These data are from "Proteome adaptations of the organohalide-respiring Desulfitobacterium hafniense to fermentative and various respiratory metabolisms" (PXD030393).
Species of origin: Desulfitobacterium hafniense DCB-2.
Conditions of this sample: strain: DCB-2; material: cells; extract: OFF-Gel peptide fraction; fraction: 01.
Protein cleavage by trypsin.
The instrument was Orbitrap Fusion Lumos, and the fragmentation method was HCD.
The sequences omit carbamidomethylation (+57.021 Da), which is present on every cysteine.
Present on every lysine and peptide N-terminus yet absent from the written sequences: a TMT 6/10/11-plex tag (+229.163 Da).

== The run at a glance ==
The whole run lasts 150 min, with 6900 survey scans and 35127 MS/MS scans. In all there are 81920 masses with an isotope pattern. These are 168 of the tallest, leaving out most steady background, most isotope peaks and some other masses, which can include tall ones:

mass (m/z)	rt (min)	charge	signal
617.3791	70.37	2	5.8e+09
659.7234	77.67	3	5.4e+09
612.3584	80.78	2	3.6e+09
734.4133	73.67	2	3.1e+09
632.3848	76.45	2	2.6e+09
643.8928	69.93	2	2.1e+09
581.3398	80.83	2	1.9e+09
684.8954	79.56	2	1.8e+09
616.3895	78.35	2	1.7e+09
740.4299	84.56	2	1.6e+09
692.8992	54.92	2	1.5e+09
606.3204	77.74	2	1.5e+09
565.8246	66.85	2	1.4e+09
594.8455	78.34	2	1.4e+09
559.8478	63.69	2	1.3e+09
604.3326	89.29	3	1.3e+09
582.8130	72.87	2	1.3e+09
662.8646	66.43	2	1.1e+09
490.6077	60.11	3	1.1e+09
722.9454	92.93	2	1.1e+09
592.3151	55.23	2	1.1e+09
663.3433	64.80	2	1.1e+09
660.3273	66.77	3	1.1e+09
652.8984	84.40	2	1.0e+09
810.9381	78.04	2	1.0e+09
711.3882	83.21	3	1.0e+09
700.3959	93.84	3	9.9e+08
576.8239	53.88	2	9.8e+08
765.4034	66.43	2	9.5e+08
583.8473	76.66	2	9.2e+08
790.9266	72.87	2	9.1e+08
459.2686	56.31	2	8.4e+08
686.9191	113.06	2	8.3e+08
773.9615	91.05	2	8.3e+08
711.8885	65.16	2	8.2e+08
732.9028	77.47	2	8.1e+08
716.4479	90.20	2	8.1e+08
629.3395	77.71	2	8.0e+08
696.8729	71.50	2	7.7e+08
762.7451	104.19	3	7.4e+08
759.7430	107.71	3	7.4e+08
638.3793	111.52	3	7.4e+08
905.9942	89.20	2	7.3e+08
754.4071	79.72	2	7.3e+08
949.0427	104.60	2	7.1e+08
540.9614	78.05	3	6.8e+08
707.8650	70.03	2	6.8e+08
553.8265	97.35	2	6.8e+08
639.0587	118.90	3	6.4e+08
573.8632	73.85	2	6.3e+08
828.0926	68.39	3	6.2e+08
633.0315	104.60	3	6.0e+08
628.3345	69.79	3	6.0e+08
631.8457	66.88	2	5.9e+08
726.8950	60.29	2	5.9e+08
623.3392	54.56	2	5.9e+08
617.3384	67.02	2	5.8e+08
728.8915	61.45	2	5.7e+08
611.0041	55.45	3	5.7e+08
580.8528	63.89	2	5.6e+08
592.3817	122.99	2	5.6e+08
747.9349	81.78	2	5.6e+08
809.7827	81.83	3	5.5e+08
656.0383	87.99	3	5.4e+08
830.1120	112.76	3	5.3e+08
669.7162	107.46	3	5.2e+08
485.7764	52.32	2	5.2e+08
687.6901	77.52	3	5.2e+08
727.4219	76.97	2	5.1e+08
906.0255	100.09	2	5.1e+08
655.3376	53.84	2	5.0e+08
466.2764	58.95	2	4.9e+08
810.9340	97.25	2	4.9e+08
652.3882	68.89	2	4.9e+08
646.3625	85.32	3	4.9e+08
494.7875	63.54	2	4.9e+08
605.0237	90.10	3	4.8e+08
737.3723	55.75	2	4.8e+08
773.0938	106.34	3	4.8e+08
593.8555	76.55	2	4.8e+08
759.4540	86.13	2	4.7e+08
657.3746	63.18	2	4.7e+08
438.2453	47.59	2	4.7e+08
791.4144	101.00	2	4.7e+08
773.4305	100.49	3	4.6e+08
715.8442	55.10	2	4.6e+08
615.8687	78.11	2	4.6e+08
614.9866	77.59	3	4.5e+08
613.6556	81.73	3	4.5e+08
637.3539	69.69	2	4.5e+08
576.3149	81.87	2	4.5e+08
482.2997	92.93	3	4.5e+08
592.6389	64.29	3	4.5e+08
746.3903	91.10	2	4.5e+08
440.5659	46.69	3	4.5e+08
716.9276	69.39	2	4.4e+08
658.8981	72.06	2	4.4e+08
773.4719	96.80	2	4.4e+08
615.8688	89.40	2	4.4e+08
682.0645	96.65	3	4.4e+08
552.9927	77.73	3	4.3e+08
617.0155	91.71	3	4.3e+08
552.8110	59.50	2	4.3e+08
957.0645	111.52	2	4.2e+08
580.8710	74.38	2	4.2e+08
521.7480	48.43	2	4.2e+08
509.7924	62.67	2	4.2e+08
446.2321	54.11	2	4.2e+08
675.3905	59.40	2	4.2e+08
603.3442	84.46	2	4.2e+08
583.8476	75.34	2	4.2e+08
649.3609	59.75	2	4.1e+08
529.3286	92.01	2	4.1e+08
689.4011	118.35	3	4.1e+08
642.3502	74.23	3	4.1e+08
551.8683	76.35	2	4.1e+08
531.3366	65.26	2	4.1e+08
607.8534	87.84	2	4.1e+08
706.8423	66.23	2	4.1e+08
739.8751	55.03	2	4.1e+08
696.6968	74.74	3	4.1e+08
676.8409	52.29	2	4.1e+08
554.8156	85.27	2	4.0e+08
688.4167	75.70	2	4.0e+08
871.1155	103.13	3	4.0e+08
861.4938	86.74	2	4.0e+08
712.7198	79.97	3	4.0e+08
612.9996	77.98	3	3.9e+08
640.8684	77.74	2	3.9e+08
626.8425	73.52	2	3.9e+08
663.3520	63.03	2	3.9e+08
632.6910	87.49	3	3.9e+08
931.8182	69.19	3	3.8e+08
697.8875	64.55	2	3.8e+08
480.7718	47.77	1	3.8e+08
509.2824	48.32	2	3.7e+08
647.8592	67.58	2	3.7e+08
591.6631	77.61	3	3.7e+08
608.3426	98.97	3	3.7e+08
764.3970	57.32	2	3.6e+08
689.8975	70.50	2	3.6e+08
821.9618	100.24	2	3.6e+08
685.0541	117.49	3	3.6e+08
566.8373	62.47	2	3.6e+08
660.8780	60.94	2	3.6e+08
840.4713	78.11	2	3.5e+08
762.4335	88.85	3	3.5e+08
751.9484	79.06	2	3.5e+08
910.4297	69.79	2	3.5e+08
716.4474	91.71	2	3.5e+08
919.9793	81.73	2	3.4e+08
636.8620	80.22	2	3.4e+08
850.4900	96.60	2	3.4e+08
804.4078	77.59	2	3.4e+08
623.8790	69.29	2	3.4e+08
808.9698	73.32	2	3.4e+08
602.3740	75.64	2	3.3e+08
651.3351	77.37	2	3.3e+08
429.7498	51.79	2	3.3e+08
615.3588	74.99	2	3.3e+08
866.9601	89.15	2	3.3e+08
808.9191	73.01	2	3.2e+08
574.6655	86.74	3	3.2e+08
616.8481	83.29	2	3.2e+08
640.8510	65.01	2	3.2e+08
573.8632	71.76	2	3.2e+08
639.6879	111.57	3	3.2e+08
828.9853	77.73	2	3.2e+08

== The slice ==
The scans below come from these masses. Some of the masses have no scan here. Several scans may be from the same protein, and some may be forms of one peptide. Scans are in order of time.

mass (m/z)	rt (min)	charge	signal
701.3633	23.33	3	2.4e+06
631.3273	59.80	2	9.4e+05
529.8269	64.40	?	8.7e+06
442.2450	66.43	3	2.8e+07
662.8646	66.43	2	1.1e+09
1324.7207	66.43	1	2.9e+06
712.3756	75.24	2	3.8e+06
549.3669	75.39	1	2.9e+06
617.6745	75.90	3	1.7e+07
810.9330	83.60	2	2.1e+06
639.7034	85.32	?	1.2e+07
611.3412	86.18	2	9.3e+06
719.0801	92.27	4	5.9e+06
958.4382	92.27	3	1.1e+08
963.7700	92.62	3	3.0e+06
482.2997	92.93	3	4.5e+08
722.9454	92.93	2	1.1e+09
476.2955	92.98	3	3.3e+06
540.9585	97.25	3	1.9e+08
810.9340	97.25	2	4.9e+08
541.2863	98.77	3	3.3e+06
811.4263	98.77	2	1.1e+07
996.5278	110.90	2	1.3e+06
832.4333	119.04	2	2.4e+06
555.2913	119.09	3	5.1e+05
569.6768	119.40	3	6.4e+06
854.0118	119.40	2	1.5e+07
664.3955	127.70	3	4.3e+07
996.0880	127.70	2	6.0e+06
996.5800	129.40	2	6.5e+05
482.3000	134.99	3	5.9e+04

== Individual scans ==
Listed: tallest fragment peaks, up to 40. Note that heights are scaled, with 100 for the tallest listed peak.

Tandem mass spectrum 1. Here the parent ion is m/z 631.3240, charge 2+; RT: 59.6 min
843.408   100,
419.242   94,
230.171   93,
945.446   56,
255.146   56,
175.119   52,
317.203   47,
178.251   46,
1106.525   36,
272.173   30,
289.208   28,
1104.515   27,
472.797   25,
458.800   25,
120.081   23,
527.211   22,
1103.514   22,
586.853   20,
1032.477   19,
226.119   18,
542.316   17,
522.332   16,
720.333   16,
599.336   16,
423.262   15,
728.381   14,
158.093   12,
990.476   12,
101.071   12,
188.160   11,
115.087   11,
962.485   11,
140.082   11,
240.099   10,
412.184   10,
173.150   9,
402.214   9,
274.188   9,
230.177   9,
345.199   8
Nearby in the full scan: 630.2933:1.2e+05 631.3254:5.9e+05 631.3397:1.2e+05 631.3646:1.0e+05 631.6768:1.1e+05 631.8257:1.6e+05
Call: SPQGEDFPR
Probability: 99%
Marked peaks:
mz,ion
175.119,y1 +R
272.173,y2 +P
419.242,y3 +F
720.333,y6 +GED
945.446,y8 +PQ
317.203,b1 +S
542.316,b3 +PQ
599.336,b4 +G
728.381,b5 +E
843.408,b6 +D
990.476,b7 +F
158.093,y1-NH3
255.146,y2-NH3
402.214,y3-NH3
289.208,a1
962.485,a7
226.119,int. PQ
412.184,int. PQGE
527.211,int. PQGED
101.071,immonium Q
120.081,immonium F
230.171,cleaved tag

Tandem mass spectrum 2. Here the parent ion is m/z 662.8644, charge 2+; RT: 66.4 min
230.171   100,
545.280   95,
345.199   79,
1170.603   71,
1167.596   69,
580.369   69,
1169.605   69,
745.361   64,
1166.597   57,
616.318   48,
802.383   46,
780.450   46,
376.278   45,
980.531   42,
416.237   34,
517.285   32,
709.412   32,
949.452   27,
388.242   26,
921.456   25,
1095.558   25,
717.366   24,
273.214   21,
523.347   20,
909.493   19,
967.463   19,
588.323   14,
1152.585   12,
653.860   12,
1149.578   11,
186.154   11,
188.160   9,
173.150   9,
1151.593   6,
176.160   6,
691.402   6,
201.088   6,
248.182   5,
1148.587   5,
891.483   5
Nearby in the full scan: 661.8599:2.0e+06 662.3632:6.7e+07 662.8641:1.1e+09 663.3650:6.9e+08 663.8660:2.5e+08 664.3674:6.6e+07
Call: DAEAEGFK
Probability: 99%
Marked peaks:
mz,ion
376.278,y1 +K
523.347,y2 +F
580.369,y3 +G
709.412,y4 +E
780.450,y5 +A
909.493,y6 +E
980.531,y7 +A
345.199,b1 +D
416.237,b2 +A
545.280,b3 +E
616.318,b4 +A
745.361,b5 +E
802.383,b6 +G
949.452,b7 +F
691.402,y4-H2O
891.483,y6-H2O
388.242,a2
517.285,a3
588.323,a4
717.366,a5
921.456,a7
653.860,prec-H2O 2+
201.088,int. AE
230.171,cleaved tag

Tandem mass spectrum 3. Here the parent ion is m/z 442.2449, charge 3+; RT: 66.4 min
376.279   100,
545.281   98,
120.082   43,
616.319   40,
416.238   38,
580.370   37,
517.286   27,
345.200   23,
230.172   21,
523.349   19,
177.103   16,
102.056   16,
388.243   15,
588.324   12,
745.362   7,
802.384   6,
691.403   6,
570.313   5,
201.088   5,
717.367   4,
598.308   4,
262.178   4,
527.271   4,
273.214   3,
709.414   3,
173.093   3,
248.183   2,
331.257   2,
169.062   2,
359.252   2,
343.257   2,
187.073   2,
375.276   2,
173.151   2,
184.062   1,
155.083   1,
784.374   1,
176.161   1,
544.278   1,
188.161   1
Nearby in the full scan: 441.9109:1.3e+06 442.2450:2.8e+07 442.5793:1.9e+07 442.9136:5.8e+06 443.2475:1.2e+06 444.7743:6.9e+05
Same neutral mass as scan 2, at another charge and at about the same time. Shared peaks include scan 2's b3, b4, b5, b6, y1, y2, y3 and y4.
Call: DAEAEGFK
Probability: 99%
Marked peaks:
mz,ion
376.279,y1 +K
523.349,y2 +F
262.178,y2 2+
580.370,y3 +G
709.414,y4 +E
345.200,b1 +D
416.238,b2 +A
545.281,b3 +E
616.319,b4 +A
745.362,b5 +E
802.384,b6 +G
359.252,y1-NH3
691.403,y4-H2O
527.271,b3-H2O
598.308,b4-H2O
784.374,b6-H2O
388.243,a2
517.286,a3
588.324,a4
717.367,a5
169.062,int. EG-H2O
173.093,int. AE-CO
187.073,int. EG
201.088,int. AE
102.056,immonium E
120.082,immonium F
230.172,cleaved tag

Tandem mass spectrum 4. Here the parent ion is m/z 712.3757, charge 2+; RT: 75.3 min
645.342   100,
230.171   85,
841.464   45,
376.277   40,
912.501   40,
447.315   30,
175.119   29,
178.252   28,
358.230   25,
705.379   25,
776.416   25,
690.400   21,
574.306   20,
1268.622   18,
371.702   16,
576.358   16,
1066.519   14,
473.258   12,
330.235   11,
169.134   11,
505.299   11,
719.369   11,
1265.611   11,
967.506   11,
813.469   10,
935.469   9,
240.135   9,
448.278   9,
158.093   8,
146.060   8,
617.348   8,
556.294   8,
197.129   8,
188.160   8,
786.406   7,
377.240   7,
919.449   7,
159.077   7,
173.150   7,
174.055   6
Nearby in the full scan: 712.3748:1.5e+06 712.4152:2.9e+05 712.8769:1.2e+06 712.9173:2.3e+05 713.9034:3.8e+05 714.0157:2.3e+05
Call: QFAEALSASN[Deamidated]R
Probability: 90%
Marked peaks:
mz,ion
175.119,y1 +R
719.369,y7
919.449,y9 +AE
1066.519,y10 +F
358.230,b1 +Q
505.299,b2 +F
705.379,b4 +AE
776.416,b5 +A
158.093,y1-NH3
330.235,a1
230.171,cleaved tag

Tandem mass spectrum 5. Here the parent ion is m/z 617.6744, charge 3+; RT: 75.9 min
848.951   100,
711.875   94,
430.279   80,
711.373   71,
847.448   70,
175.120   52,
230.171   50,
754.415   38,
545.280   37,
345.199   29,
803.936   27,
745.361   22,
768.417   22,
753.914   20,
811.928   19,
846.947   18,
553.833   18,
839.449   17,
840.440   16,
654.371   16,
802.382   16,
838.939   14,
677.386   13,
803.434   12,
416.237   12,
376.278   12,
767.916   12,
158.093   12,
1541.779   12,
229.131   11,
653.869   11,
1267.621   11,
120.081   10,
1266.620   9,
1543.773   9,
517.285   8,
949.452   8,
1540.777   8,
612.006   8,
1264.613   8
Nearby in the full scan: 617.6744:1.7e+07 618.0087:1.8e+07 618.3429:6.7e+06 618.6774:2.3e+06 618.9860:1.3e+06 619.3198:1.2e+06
Relative to scan 2, this peptide measures about 526.29 Da heavier. The peaks in common include that scan's b1, b2, b3, b5, b6 and b7.
Call: DAEAEGFKDLAAR
Probability: 99%
Marked peaks:
mz,ion
175.120,y1 +R
430.279,y4 +LAA
553.833,y8 2+
653.869,y10 2+ +AE
753.914,y12 2+ +AE
345.199,b1 +D
416.237,b2 +A
545.280,b3 +E
745.361,b5 +AE
802.382,b6 +G
949.452,b7 +F
711.373,b9 2+ +KD
767.916,b10 2+ +L
803.434,b11 2+ +A
158.093,y1-NH3
229.131,y2-NH3
517.285,a3
612.006,prec-NH3 3+
677.386,int. GFKD
120.081,immonium F
230.171,cleaved tag
654.371,y10 2+ iso1
711.875,b9 2+ iso1
768.417,b10 2+ iso1

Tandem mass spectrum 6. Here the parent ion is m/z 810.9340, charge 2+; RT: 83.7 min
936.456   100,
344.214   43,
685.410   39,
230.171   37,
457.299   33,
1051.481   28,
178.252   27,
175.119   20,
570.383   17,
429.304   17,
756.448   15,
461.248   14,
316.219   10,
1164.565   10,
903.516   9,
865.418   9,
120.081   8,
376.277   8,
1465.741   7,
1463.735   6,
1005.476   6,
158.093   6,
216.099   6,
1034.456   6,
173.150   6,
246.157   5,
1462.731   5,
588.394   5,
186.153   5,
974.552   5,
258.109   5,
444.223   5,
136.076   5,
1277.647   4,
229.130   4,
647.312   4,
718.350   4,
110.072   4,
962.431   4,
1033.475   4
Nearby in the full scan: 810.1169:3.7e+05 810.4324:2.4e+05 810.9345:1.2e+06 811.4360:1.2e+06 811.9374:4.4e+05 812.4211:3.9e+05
Call: NLLDAFAGESQAR
Probability: 99%
Marked peaks:
mz,ion
175.119,y1 +R
246.157,y2 +A
461.248,y4 +SQ
647.312,y6 +GE
718.350,y7 +A
865.418,y8 +F
936.456,y9 +A
1051.481,y10 +D
1164.565,y11 +L
1277.647,y12 +L
344.214,b1 +N
457.299,b2 +L
570.383,b3 +L
685.410,b4 +D
756.448,b5 +A
903.516,b6 +F
974.552,b7 +A
158.093,y1-NH3
229.130,y2-NH3
444.223,y4-NH3
1033.475,y10-H2O
1034.456,y10-NH3
316.219,a1
429.304,a2
216.099,int. SQ
258.109,int. AGE
120.081,immonium F
230.171,cleaved tag

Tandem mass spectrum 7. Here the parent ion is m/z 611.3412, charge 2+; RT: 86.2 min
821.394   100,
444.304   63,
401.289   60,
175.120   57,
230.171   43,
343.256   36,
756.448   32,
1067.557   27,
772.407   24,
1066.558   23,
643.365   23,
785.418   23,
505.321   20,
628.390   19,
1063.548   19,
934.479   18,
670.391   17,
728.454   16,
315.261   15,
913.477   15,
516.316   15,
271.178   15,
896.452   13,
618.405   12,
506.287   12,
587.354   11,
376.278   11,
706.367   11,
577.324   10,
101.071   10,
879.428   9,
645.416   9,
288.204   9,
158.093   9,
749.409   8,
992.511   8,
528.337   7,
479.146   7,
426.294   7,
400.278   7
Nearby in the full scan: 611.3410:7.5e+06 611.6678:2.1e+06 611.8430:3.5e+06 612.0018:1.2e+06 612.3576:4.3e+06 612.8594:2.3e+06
Call: LM[Dioxidation]AEDILR
Probability: 90%
Marked peaks:
mz,ion
175.120,y1 +R
288.204,y2 +L
401.289,y3 +I
516.316,y4 +D
879.428,y7 +M[Dioxidation]AE
343.256,b1 +L
506.287,b2 +M[Dioxidation]
577.324,b3 +A
706.367,b4 +E
821.394,b5 +D
934.479,b6 +I
158.093,y1-NH3
271.178,y2-NH3
315.261,a1
479.146,int. M[Dioxidation]AED
230.171,cleaved tag

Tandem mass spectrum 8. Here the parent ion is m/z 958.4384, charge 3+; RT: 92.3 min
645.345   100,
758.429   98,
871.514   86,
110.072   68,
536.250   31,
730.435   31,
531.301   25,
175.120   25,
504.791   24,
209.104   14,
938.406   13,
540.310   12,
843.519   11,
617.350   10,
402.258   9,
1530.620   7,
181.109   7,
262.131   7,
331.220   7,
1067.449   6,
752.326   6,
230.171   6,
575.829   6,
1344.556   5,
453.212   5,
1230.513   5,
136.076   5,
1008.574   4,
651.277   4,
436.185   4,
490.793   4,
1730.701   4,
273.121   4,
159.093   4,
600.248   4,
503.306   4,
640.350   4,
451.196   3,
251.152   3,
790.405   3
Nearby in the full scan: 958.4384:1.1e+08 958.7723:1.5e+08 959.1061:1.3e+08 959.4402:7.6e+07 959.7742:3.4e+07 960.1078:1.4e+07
Call: TAENLLHAAEGENYEWTDM[Oxidation]YDR
Probability: 99%
Marked peaks:
mz,ion
175.120,y1 +R
453.212,y3 +YD
600.248,y4 +M[Oxidation]
331.220,b1 +T
402.258,b2 +A
531.301,b3 +E
645.345,b4 +N
758.429,b5 +L
871.514,b6 +L
1008.574,b7 +H
504.791,b7 2+
540.310,b8 2+ +A
575.829,b9 2+ +A
640.350,b10 2+ +E
790.405,b13 2+ +GEN
273.121,y2-NH3
436.185,y3-NH3
536.250,y4-CH4SO
651.277,y5-CH4SO
752.326,y6-CH4SO
938.406,y7-CH4SO
1067.449,y8-CH4SO
1230.513,y9-CH4SO
1344.556,y10-CH4SO
1530.620,y12-CH4SO
1730.701,y14-CH4SO
503.306,a3
617.350,a4
730.435,a5
843.519,a6
181.109,int. HA-CO
209.104,int. HA
251.152,int. LH
110.072,immonium H
136.076,immonium Y
159.093,immonium W
230.171,cleaved tag

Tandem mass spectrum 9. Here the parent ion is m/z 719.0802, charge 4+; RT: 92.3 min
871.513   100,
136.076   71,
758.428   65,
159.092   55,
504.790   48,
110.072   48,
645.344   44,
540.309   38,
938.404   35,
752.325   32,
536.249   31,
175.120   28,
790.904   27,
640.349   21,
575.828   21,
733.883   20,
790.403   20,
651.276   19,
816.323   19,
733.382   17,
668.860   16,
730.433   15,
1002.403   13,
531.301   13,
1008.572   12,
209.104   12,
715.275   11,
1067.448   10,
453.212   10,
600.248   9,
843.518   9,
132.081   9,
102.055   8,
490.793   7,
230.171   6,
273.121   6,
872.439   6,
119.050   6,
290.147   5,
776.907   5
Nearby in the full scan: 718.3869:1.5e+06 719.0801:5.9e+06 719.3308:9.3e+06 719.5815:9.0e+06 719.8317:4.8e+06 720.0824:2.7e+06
Same neutral mass as scan 8, at another charge and at about the same time. Recurring here: scan 8's b7 2+, b8 2+, b9 2+, b10 2+, b13 2+, y1, y3 and y4.
Call: TAENLLHAAEGENYEWTDM[Oxidation]YDR
Probability: 99%
Marked peaks:
mz,ion
175.120,y1 +R
290.147,y2 +D
453.212,y3 +Y
600.248,y4 +M[Oxidation]
715.275,y5 +D
816.323,y6 +T
1002.403,y7 +W
531.301,b3 +TAE
645.344,b4 +N
758.428,b5 +L
871.513,b6 +L
1008.572,b7 +H
504.790,b7 2+
540.309,b8 2+ +A
575.828,b9 2+ +A
640.349,b10 2+ +E
668.860,b11 2+ +G
733.382,b12 2+ +E
790.403,b13 2+ +N
273.121,y2-NH3
536.249,y4-CH4SO
651.276,y5-CH4SO
752.325,y6-CH4SO
938.404,y7-CH4SO
1067.448,y8-CH4SO
730.433,a5
843.518,a6
209.104,int. HA
102.055,immonium E
110.072,immonium H
136.076,immonium Y
159.092,immonium W
230.171,cleaved tag
733.883,b12 2+ iso1
790.904,b13 2+ iso1

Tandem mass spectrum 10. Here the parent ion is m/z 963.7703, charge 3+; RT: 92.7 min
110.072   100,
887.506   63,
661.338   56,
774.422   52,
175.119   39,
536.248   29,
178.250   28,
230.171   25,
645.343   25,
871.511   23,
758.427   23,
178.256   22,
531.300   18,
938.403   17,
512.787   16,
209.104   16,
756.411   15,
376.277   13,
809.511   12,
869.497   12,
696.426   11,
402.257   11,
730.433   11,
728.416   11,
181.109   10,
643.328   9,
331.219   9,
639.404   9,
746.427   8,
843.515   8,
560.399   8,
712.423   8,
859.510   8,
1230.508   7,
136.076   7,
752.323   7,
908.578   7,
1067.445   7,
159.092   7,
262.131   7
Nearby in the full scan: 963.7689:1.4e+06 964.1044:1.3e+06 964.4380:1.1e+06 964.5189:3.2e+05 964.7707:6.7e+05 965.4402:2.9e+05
Call: no confident match

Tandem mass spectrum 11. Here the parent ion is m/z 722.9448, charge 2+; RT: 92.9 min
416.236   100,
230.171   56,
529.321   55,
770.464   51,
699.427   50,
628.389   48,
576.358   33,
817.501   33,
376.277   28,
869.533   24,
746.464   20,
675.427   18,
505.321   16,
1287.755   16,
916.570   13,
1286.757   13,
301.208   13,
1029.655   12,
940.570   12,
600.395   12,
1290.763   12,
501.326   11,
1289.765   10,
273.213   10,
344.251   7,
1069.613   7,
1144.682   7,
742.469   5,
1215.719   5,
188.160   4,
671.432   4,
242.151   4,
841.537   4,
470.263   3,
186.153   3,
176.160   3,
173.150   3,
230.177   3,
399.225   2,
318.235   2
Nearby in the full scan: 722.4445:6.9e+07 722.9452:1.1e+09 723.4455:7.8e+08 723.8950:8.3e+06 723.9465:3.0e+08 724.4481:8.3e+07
Call: ADLVAAVAEK
Probability: 99%
Marked peaks:
mz,ion
376.277,y1 +K
505.321,y2 +E
576.358,y3 +A
675.427,y4 +V
746.464,y5 +A
817.501,y6 +A
916.570,y7 +V
1029.655,y8 +L
1144.682,y9 +D
301.208,b1 +A
416.236,b2 +D
529.321,b3 +L
628.389,b4 +V
699.427,b5 +A
770.464,b6 +A
869.533,b7 +V
940.570,b8 +A
1069.613,b9 +E
273.213,a1
501.326,a3
600.395,a4
671.432,a5
742.469,a6
841.537,a7
242.151,int. VAA
399.225,int. DLVA
230.171,cleaved tag

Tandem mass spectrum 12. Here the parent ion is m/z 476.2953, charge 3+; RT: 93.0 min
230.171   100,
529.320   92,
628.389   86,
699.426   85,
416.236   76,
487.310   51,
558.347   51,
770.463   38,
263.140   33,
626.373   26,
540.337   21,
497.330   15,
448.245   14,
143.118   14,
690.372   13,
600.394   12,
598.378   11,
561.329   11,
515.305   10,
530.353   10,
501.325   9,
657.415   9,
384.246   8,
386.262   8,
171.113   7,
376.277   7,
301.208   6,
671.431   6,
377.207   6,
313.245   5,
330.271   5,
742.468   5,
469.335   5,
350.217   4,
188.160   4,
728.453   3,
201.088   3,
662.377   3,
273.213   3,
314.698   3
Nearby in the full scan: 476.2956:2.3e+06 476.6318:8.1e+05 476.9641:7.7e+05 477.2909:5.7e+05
Against scan 11, this peptide measures about 18.01 Da lighter. Recurring here: scan 11's b1, b2, b3, b4, b5, b6 and y1. Moved by the same mass: that scan's y2 to 487.310, y3 to 558.347, y4 to 657.415, y5 to 728.453.
Call: ADLVAAVAE[Dehydrated]K
Probability: 90%
Marked peaks:
mz,ion
376.277,y1 +K
487.310,y2 +E[Dehydrated]
558.347,y3 +A
657.415,y4 +V
728.453,y5 +A
301.208,b1 +A
416.236,b2 +D
529.320,b3 +L
628.389,b4 +V
699.426,b5 +A
770.463,b6 +A
540.337,y3-H2O
273.213,a1
501.325,a3
600.394,a4
671.431,a5
742.468,a6
143.118,int. VA-CO
171.113,int. VA
230.171,cleaved tag

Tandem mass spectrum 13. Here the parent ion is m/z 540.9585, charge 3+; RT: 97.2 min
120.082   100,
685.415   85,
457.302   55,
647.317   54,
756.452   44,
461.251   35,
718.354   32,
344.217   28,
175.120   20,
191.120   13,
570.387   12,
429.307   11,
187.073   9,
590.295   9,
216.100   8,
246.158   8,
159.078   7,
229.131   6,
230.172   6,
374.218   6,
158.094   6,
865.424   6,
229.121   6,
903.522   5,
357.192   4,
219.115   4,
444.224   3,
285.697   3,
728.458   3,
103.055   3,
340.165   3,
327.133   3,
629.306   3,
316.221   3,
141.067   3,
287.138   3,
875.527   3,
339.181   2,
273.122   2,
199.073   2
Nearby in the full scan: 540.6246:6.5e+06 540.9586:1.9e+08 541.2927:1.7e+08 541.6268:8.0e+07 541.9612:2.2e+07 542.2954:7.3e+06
Same neutral mass as scan 6, at another charge, but 14 min later. The peaks in common include scan 6's b5, b6, y1, y2, y4, y6, y7 and y8.
Call: NLLDAFAGESQAR
Probability: 99%
Marked peaks:
mz,ion
175.120,y1 +R
246.158,y2 +A
374.218,y3 +Q
461.251,y4 +S
590.295,y5 +E
647.317,y6 +G
718.354,y7 +A
865.424,y8 +F
344.217,b1 +N
457.302,b2 +L
570.387,b3 +L
685.415,b4 +D
756.452,b5 +A
903.522,b6 +F
158.094,y1-NH3
229.131,y2-NH3
357.192,y3-NH3
444.224,y4-NH3
287.138,y5-NH3 2+
629.306,y6-H2O
316.221,a1
429.307,a2
728.458,a5
875.527,a6
159.078,int. DA-CO
187.073,int. DA
191.120,int. AF-CO
216.100,int. SQ
219.115,int. AF
229.121,int. LD
120.082,immonium F
230.172,cleaved tag

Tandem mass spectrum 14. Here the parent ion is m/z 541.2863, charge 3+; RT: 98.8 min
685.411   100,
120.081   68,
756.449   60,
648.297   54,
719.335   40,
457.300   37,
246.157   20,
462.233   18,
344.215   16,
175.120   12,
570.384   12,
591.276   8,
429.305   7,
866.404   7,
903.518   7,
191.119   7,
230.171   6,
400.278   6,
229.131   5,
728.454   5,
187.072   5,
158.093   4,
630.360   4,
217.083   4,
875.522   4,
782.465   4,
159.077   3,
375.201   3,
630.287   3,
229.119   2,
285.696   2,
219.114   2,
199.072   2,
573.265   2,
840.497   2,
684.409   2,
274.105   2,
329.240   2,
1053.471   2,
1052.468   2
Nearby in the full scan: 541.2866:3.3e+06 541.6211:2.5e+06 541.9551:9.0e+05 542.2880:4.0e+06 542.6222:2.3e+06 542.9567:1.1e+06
Relative to scan 13, this peptide measures about 0.98 Da heavier. Shared peaks include scan 13's b1, b2, b3, b4, b5, b6, y1 and y2. Moved by the same mass: that scan's y3 to 375.201, y4 to 462.233, y5 to 591.276, y6 to 648.297, y7 to 719.335.
Call: NLLDAFAGESQ[Deamidated]AR
Probability: 99%
Marked peaks:
mz,ion
175.120,y1 +R
246.157,y2 +A
375.201,y3 +Q[Deamidated]
462.233,y4 +S
591.276,y5 +E
648.297,y6 +G
719.335,y7 +A
866.404,y8 +F
1052.468,y10 +DA
344.215,b1 +N
457.300,b2 +L
570.384,b3 +L
685.411,b4 +D
756.449,b5 +A
903.518,b6 +F
158.093,y1-NH3
229.131,y2-NH3
573.265,y5-H2O
630.287,y6-H2O
429.305,a2
728.454,a5
875.522,a6
159.077,int. DA-CO
187.072,int. DA
191.119,int. AF-CO
199.072,int. ES-H2O
217.083,int. ES
219.114,int. AF
229.119,int. LD
274.105,int. GES
120.081,immonium F
230.171,cleaved tag
1053.471,y10 iso1

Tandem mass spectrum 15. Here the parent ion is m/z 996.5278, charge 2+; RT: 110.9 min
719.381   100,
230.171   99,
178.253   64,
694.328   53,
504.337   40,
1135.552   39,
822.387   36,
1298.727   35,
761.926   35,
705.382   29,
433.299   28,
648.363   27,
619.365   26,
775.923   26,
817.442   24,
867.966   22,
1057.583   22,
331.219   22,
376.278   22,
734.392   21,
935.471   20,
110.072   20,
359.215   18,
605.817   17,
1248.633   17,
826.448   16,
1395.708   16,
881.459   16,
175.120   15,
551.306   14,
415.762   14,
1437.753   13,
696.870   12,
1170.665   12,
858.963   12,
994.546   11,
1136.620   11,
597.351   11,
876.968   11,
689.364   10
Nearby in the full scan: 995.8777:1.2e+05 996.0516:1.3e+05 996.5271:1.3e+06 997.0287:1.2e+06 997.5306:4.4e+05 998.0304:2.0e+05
Call: EGYDQIAELFLHTAR
Probability: 99%
Marked peaks:
mz,ion
175.120,y1 +R
597.351,y5
1057.583,y9
1170.665,y10 +I
1298.727,y11 +Q
359.215,b1 +E
694.328,b4 +GYD
822.387,b5 +Q
935.471,b6 +I
1135.552,b8 +AE
1248.633,b9 +L
1395.708,b10 +F
331.219,a1
551.306,a3
110.072,immonium H
230.171,cleaved tag

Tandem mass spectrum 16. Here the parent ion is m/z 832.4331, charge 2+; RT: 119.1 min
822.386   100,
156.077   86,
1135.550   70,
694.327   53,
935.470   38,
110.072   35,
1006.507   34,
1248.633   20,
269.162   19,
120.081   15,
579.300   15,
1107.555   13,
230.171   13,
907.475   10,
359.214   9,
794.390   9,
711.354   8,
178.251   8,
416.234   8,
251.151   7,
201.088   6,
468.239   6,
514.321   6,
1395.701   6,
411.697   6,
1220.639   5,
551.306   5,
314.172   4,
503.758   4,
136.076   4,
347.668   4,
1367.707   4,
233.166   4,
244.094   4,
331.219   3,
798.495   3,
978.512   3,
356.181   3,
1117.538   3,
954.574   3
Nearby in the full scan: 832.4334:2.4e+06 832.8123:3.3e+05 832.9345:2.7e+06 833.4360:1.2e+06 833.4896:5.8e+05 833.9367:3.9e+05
Relative to scan 15, this peptide measures about 328.19 Da lighter. Recurring here: scan 15's b1, b4, b5, b6, b8, b9 and b10. Shifted by that mass: that scan's y5 to 269.162 (y2 here).
Call: EGYDQIAELFLH
Probability: 99%
Marked peaks:
mz,ion
156.077,y1 +H
269.162,y2 +L
359.214,b1 +E
416.234,b2 +G
579.300,b3 +Y
694.327,b4 +D
822.386,b5 +Q
935.470,b6 +I
1006.507,b7 +A
1135.550,b8 +E
1248.633,b9 +L
1395.701,b10 +F
251.151,y2-H2O
1117.538,b8-H2O
331.219,a1
551.306,a3
794.390,a5
907.475,a6
978.512,a7
1107.555,a8
1220.639,a9
1367.707,a10
201.088,int. AE
244.094,int. DQ
314.172,int. IAE
110.072,immonium H
120.081,immonium F
136.076,immonium Y
230.171,cleaved tag

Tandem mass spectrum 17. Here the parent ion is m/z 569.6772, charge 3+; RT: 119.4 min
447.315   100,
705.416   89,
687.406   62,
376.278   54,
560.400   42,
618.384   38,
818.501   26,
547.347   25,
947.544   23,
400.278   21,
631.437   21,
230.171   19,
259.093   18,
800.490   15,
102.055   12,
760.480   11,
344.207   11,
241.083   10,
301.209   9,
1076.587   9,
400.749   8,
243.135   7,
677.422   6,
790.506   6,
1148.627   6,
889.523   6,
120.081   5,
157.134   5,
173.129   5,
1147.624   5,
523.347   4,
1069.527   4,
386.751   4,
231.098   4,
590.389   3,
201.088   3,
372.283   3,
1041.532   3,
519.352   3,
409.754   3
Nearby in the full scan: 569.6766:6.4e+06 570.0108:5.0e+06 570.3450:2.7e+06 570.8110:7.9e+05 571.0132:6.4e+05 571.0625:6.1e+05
Call: AVFASIEEALAK
Probability: 99%
Marked peaks:
mz,ion
376.278,y1 +K
447.315,y2 +A
560.400,y3 +L
631.437,y4 +A
760.480,y5 +E
889.523,y6 +E
301.209,b1 +A
400.278,b2 +V
547.347,b3 +F
618.384,b4 +A
705.416,b5 +S
818.501,b6 +I
947.544,b7 +E
1076.587,b8 +E
1147.624,b9 +A
687.406,b5-H2O
800.490,b6-H2O
372.283,a2
519.352,a3
590.389,a4
677.422,a5
790.506,a6
201.088,int. EA
231.098,int. EE-CO
241.083,int. EE-H2O
243.135,int. IE
259.093,int. EE
102.055,immonium E
120.081,immonium F
230.171,cleaved tag
1148.627,b9 iso1

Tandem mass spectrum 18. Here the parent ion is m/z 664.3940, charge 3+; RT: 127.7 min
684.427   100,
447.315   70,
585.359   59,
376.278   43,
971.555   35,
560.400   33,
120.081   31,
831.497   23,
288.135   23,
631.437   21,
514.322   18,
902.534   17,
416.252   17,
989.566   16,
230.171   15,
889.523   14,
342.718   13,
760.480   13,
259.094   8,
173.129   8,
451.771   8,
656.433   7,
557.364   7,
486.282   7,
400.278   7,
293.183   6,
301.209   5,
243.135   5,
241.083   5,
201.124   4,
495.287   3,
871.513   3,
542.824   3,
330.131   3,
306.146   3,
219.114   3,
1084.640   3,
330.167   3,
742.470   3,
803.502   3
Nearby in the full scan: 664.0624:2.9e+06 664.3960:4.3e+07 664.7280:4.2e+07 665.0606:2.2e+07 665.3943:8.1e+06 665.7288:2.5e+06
Compared with scan 17, the neutral mass is about 284.15 Da heavier. The peaks in common include scan 17's b1, b2, y1, y2, y3, y4, y5 and y6. Moved by the same mass: that scan's b3 to 831.497 (b6 here), b4 to 902.534 (b7 here), b5 to 989.566 (b8 here).
Call: AVNAVFASIEEALAK
Probability: 99%
Marked peaks:
mz,ion
376.278,y1 +K
447.315,y2 +A
560.400,y3 +L
631.437,y4 +A
760.480,y5 +E
889.523,y6 +E
301.209,b1 +A
400.278,b2 +V
514.322,b3 +N
585.359,b4 +A
684.427,b5 +V
831.497,b6 +F
902.534,b7 +A
989.566,b8 +S
742.470,y5-H2O
871.513,y6-H2O
971.555,b8-H2O
1084.640,b9-H2O
557.364,a4
656.433,a5
803.502,a6
173.129,int. SI-CO
201.124,int. SI
219.114,int. FA
241.083,int. EE-H2O
243.135,int. IE
259.094,int. EE
288.135,int. FAS-H2O
306.146,int. FAS
330.131,int. EEA
330.167,int. SIE
120.081,immonium F
230.171,cleaved tag

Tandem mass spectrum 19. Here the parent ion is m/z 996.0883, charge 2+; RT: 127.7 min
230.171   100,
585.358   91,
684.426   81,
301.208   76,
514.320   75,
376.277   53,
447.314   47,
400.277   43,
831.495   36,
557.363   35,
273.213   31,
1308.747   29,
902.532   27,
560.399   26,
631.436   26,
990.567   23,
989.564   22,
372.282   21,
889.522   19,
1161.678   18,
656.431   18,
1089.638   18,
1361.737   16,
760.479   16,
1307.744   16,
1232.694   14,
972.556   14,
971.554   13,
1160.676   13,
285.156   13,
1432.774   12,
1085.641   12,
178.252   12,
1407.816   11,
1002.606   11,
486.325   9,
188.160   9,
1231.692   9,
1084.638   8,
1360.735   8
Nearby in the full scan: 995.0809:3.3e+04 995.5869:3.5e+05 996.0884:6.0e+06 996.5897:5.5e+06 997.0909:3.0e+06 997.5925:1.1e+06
Same neutral mass as scan 18, at another charge and at about the same time. Shared peaks include scan 18's b7, b8, y1, y2, y3, y4, y5 and y6.
Call: AVNAVFASIEEALAK
Probability: 99%
Marked peaks:
mz,ion
376.277,y1 +K
447.314,y2 +A
560.399,y3 +L
631.436,y4 +A
760.479,y5 +E
889.522,y6 +E
1002.606,y7 +I
1089.638,y8 +S
1160.676,y9 +A
1307.744,y10 +F
301.208,b1 +A
400.277,b2 +V
514.320,b3 +N
585.358,b4 +A
684.426,b5 +V
831.495,b6 +F
902.532,b7 +A
989.564,b8 +S
1231.692,b10 +IE
1360.735,b11 +E
971.554,b8-H2O
1084.638,b9-H2O
273.213,a1
372.282,a2
486.325,a3
557.363,a4
656.431,a5
285.156,int. VNA
230.171,cleaved tag
972.556,b8-H2O iso1
990.567,b8 iso1
1161.678,y9 iso1

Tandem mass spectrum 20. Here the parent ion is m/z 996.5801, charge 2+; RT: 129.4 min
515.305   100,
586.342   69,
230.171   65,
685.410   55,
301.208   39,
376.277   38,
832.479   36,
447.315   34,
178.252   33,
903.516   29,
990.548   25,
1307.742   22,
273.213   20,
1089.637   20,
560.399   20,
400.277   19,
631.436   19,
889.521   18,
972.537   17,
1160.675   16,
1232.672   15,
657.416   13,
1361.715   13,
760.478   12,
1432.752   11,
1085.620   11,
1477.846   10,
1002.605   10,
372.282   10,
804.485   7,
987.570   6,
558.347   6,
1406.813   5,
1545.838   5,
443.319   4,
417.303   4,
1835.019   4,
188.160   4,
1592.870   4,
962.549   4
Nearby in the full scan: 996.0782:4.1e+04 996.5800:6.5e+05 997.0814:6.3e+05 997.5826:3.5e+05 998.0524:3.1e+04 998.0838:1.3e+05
Compared with scan 19, the neutral mass is about 0.98 Da heavier. Recurring here: scan 19's y3, y4, y5, y6, y7, y8, y9 and y10. Shifted by that mass: that scan's b3 to 515.305, b4 to 586.342, b5 to 685.410, b6 to 832.479, b7 to 903.516.
Call: AVN[Deamidated]AVFASIEEALAK
Probability: 99%
Marked peaks:
mz,ion
376.277,y1 +K
447.315,y2 +A
560.399,y3 +L
631.436,y4 +A
760.478,y5 +E
889.521,y6 +E
1002.605,y7 +I
1089.637,y8 +S
1160.675,y9 +A
1307.742,y10 +F
1406.813,y11 +V
1477.846,y12 +A
1592.870,y13 +N[Deamidated]
301.208,b1 +A
400.277,b2 +V
515.305,b3 +N[Deamidated]
586.342,b4 +A
685.410,b5 +V
832.479,b6 +F
903.516,b7 +A
990.548,b8 +S
1232.672,b10 +IE
1361.715,b11 +E
1432.752,b12 +A
1545.838,b13 +L
972.537,b8-H2O
1085.620,b9-H2O
273.213,a1
372.282,a2
558.347,a4
657.416,a5
804.485,a6
962.549,a8
987.570,prec-H2O 2+
230.171,cleaved tag

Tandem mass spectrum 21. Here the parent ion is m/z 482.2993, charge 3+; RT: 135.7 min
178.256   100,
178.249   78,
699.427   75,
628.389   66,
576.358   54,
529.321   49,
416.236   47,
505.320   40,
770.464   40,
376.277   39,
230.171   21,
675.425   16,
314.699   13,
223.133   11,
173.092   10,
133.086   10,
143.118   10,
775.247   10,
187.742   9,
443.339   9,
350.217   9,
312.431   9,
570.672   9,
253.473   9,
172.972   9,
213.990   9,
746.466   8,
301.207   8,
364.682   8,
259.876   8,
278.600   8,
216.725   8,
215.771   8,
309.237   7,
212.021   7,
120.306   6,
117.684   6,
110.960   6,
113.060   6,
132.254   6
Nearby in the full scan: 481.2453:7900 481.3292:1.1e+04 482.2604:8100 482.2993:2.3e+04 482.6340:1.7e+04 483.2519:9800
Same neutral mass as scan 11, in a different charge state, but 43 min later. The peaks in common include scan 11's b4, b5, b6, y1, y2, y3, y4 and y5.
Call: ADLVAAVAEK
Probability: 99%
Marked peaks:
mz,ion
376.277,y1 +K
505.320,y2 +E
576.358,y3 +A
675.425,y4 +V
746.466,y5 +A
301.207,b1 +A
416.236,b2 +D
529.321,b3 +L
628.389,b4 +V
699.427,b5 +A
770.464,b6 +A
230.171,cleaved tag

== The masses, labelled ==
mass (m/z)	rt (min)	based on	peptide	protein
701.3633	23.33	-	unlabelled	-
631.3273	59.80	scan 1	SPQGEDFPR	Rubrerythrin (B8FSQ7)
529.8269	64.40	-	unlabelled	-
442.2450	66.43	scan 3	DAEAEGFK	Rubrerythrin (B8FSQ7)
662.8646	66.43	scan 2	DAEAEGFK	Rubrerythrin (B8FSQ7)
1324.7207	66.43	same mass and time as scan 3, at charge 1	DAEAEGFK	Rubrerythrin (B8FSQ7)
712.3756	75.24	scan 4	QFAEALSASN[Deamidated]R	Rubrerythrin (B8FSQ7)
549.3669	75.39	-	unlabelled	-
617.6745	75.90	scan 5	DAEAEGFKDLAAR	Rubrerythrin (B8FSQ7)
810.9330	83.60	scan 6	NLLDAFAGESQAR	Rubrerythrin (B8FSQ7)
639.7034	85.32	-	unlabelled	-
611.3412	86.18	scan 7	LM[Dioxidation]AEDILR	Rubrerythrin (B8FSQ7)
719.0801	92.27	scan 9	TAENLLHAAEGENYEWTDM[Oxidation]YDR	Rubrerythrin (B8FSQ7)
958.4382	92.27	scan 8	TAENLLHAAEGENYEWTDM[Oxidation]YDR	Rubrerythrin (B8FSQ7)
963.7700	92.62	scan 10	unlabelled	-
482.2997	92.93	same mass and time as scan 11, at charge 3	ADLVAAVAEK	Histone family protein DNA-binding protein (B8FZC1)
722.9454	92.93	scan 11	ADLVAAVAEK	Histone family protein DNA-binding protein (B8FZC1)
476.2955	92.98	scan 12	ADLVAAVAE[Dehydrated]K	Histone family protein DNA-binding protein (B8FZC1)
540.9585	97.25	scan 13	NLLDAFAGESQAR	Rubrerythrin (B8FSQ7)
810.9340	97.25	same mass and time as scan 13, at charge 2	NLLDAFAGESQAR	Rubrerythrin (B8FSQ7)
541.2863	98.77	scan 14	NLLDAFAGESQ[Deamidated]AR	Rubrerythrin (B8FSQ7)
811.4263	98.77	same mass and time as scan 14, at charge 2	NLLDAFAGESQ[Deamidated]AR	Rubrerythrin (B8FSQ7)
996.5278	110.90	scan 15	EGYDQIAELFLHTAR	Rubrerythrin (B8FSQ7)
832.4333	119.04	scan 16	EGYDQIAELFLH	Rubrerythrin (B8FSQ7)
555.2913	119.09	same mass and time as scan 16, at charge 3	EGYDQIAELFLH	Rubrerythrin (B8FSQ7)
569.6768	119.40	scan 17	AVFASIEEALAK	Histone family protein DNA-binding protein (B8FZC1)
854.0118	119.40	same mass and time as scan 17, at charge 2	AVFASIEEALAK	Histone family protein DNA-binding protein (B8FZC1)
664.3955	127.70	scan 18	AVNAVFASIEEALAK	Histone family protein DNA-binding protein (B8FZC1)
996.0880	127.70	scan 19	AVNAVFASIEEALAK	Histone family protein DNA-binding protein (B8FZC1)
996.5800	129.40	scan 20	AVN[Deamidated]AVFASIEEALAK	Histone family protein DNA-binding protein (B8FZC1)
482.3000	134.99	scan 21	ADLVAAVAEK	Histone family protein DNA-binding protein (B8FZC1)

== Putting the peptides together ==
- Scans 1, 2, 3, 4, 5, 6, 7, 8, 9, 13, 14, 15 and 16: 9 peptides of Rubrerythrin (Dhaf_2235, B8FSQ7). These scans cover residues 102-120, 142-150, 226-238, 251-265, 284-305 and 309-321 of its 392 residues.
- Scans 11, 12, 17, 18, 19, 20 and 21: 3 peptides of Histone family protein DNA-binding protein (Dhaf_0135, B8FZC1). These scans cover residues 4-13 and 24-38 of its 91 residues.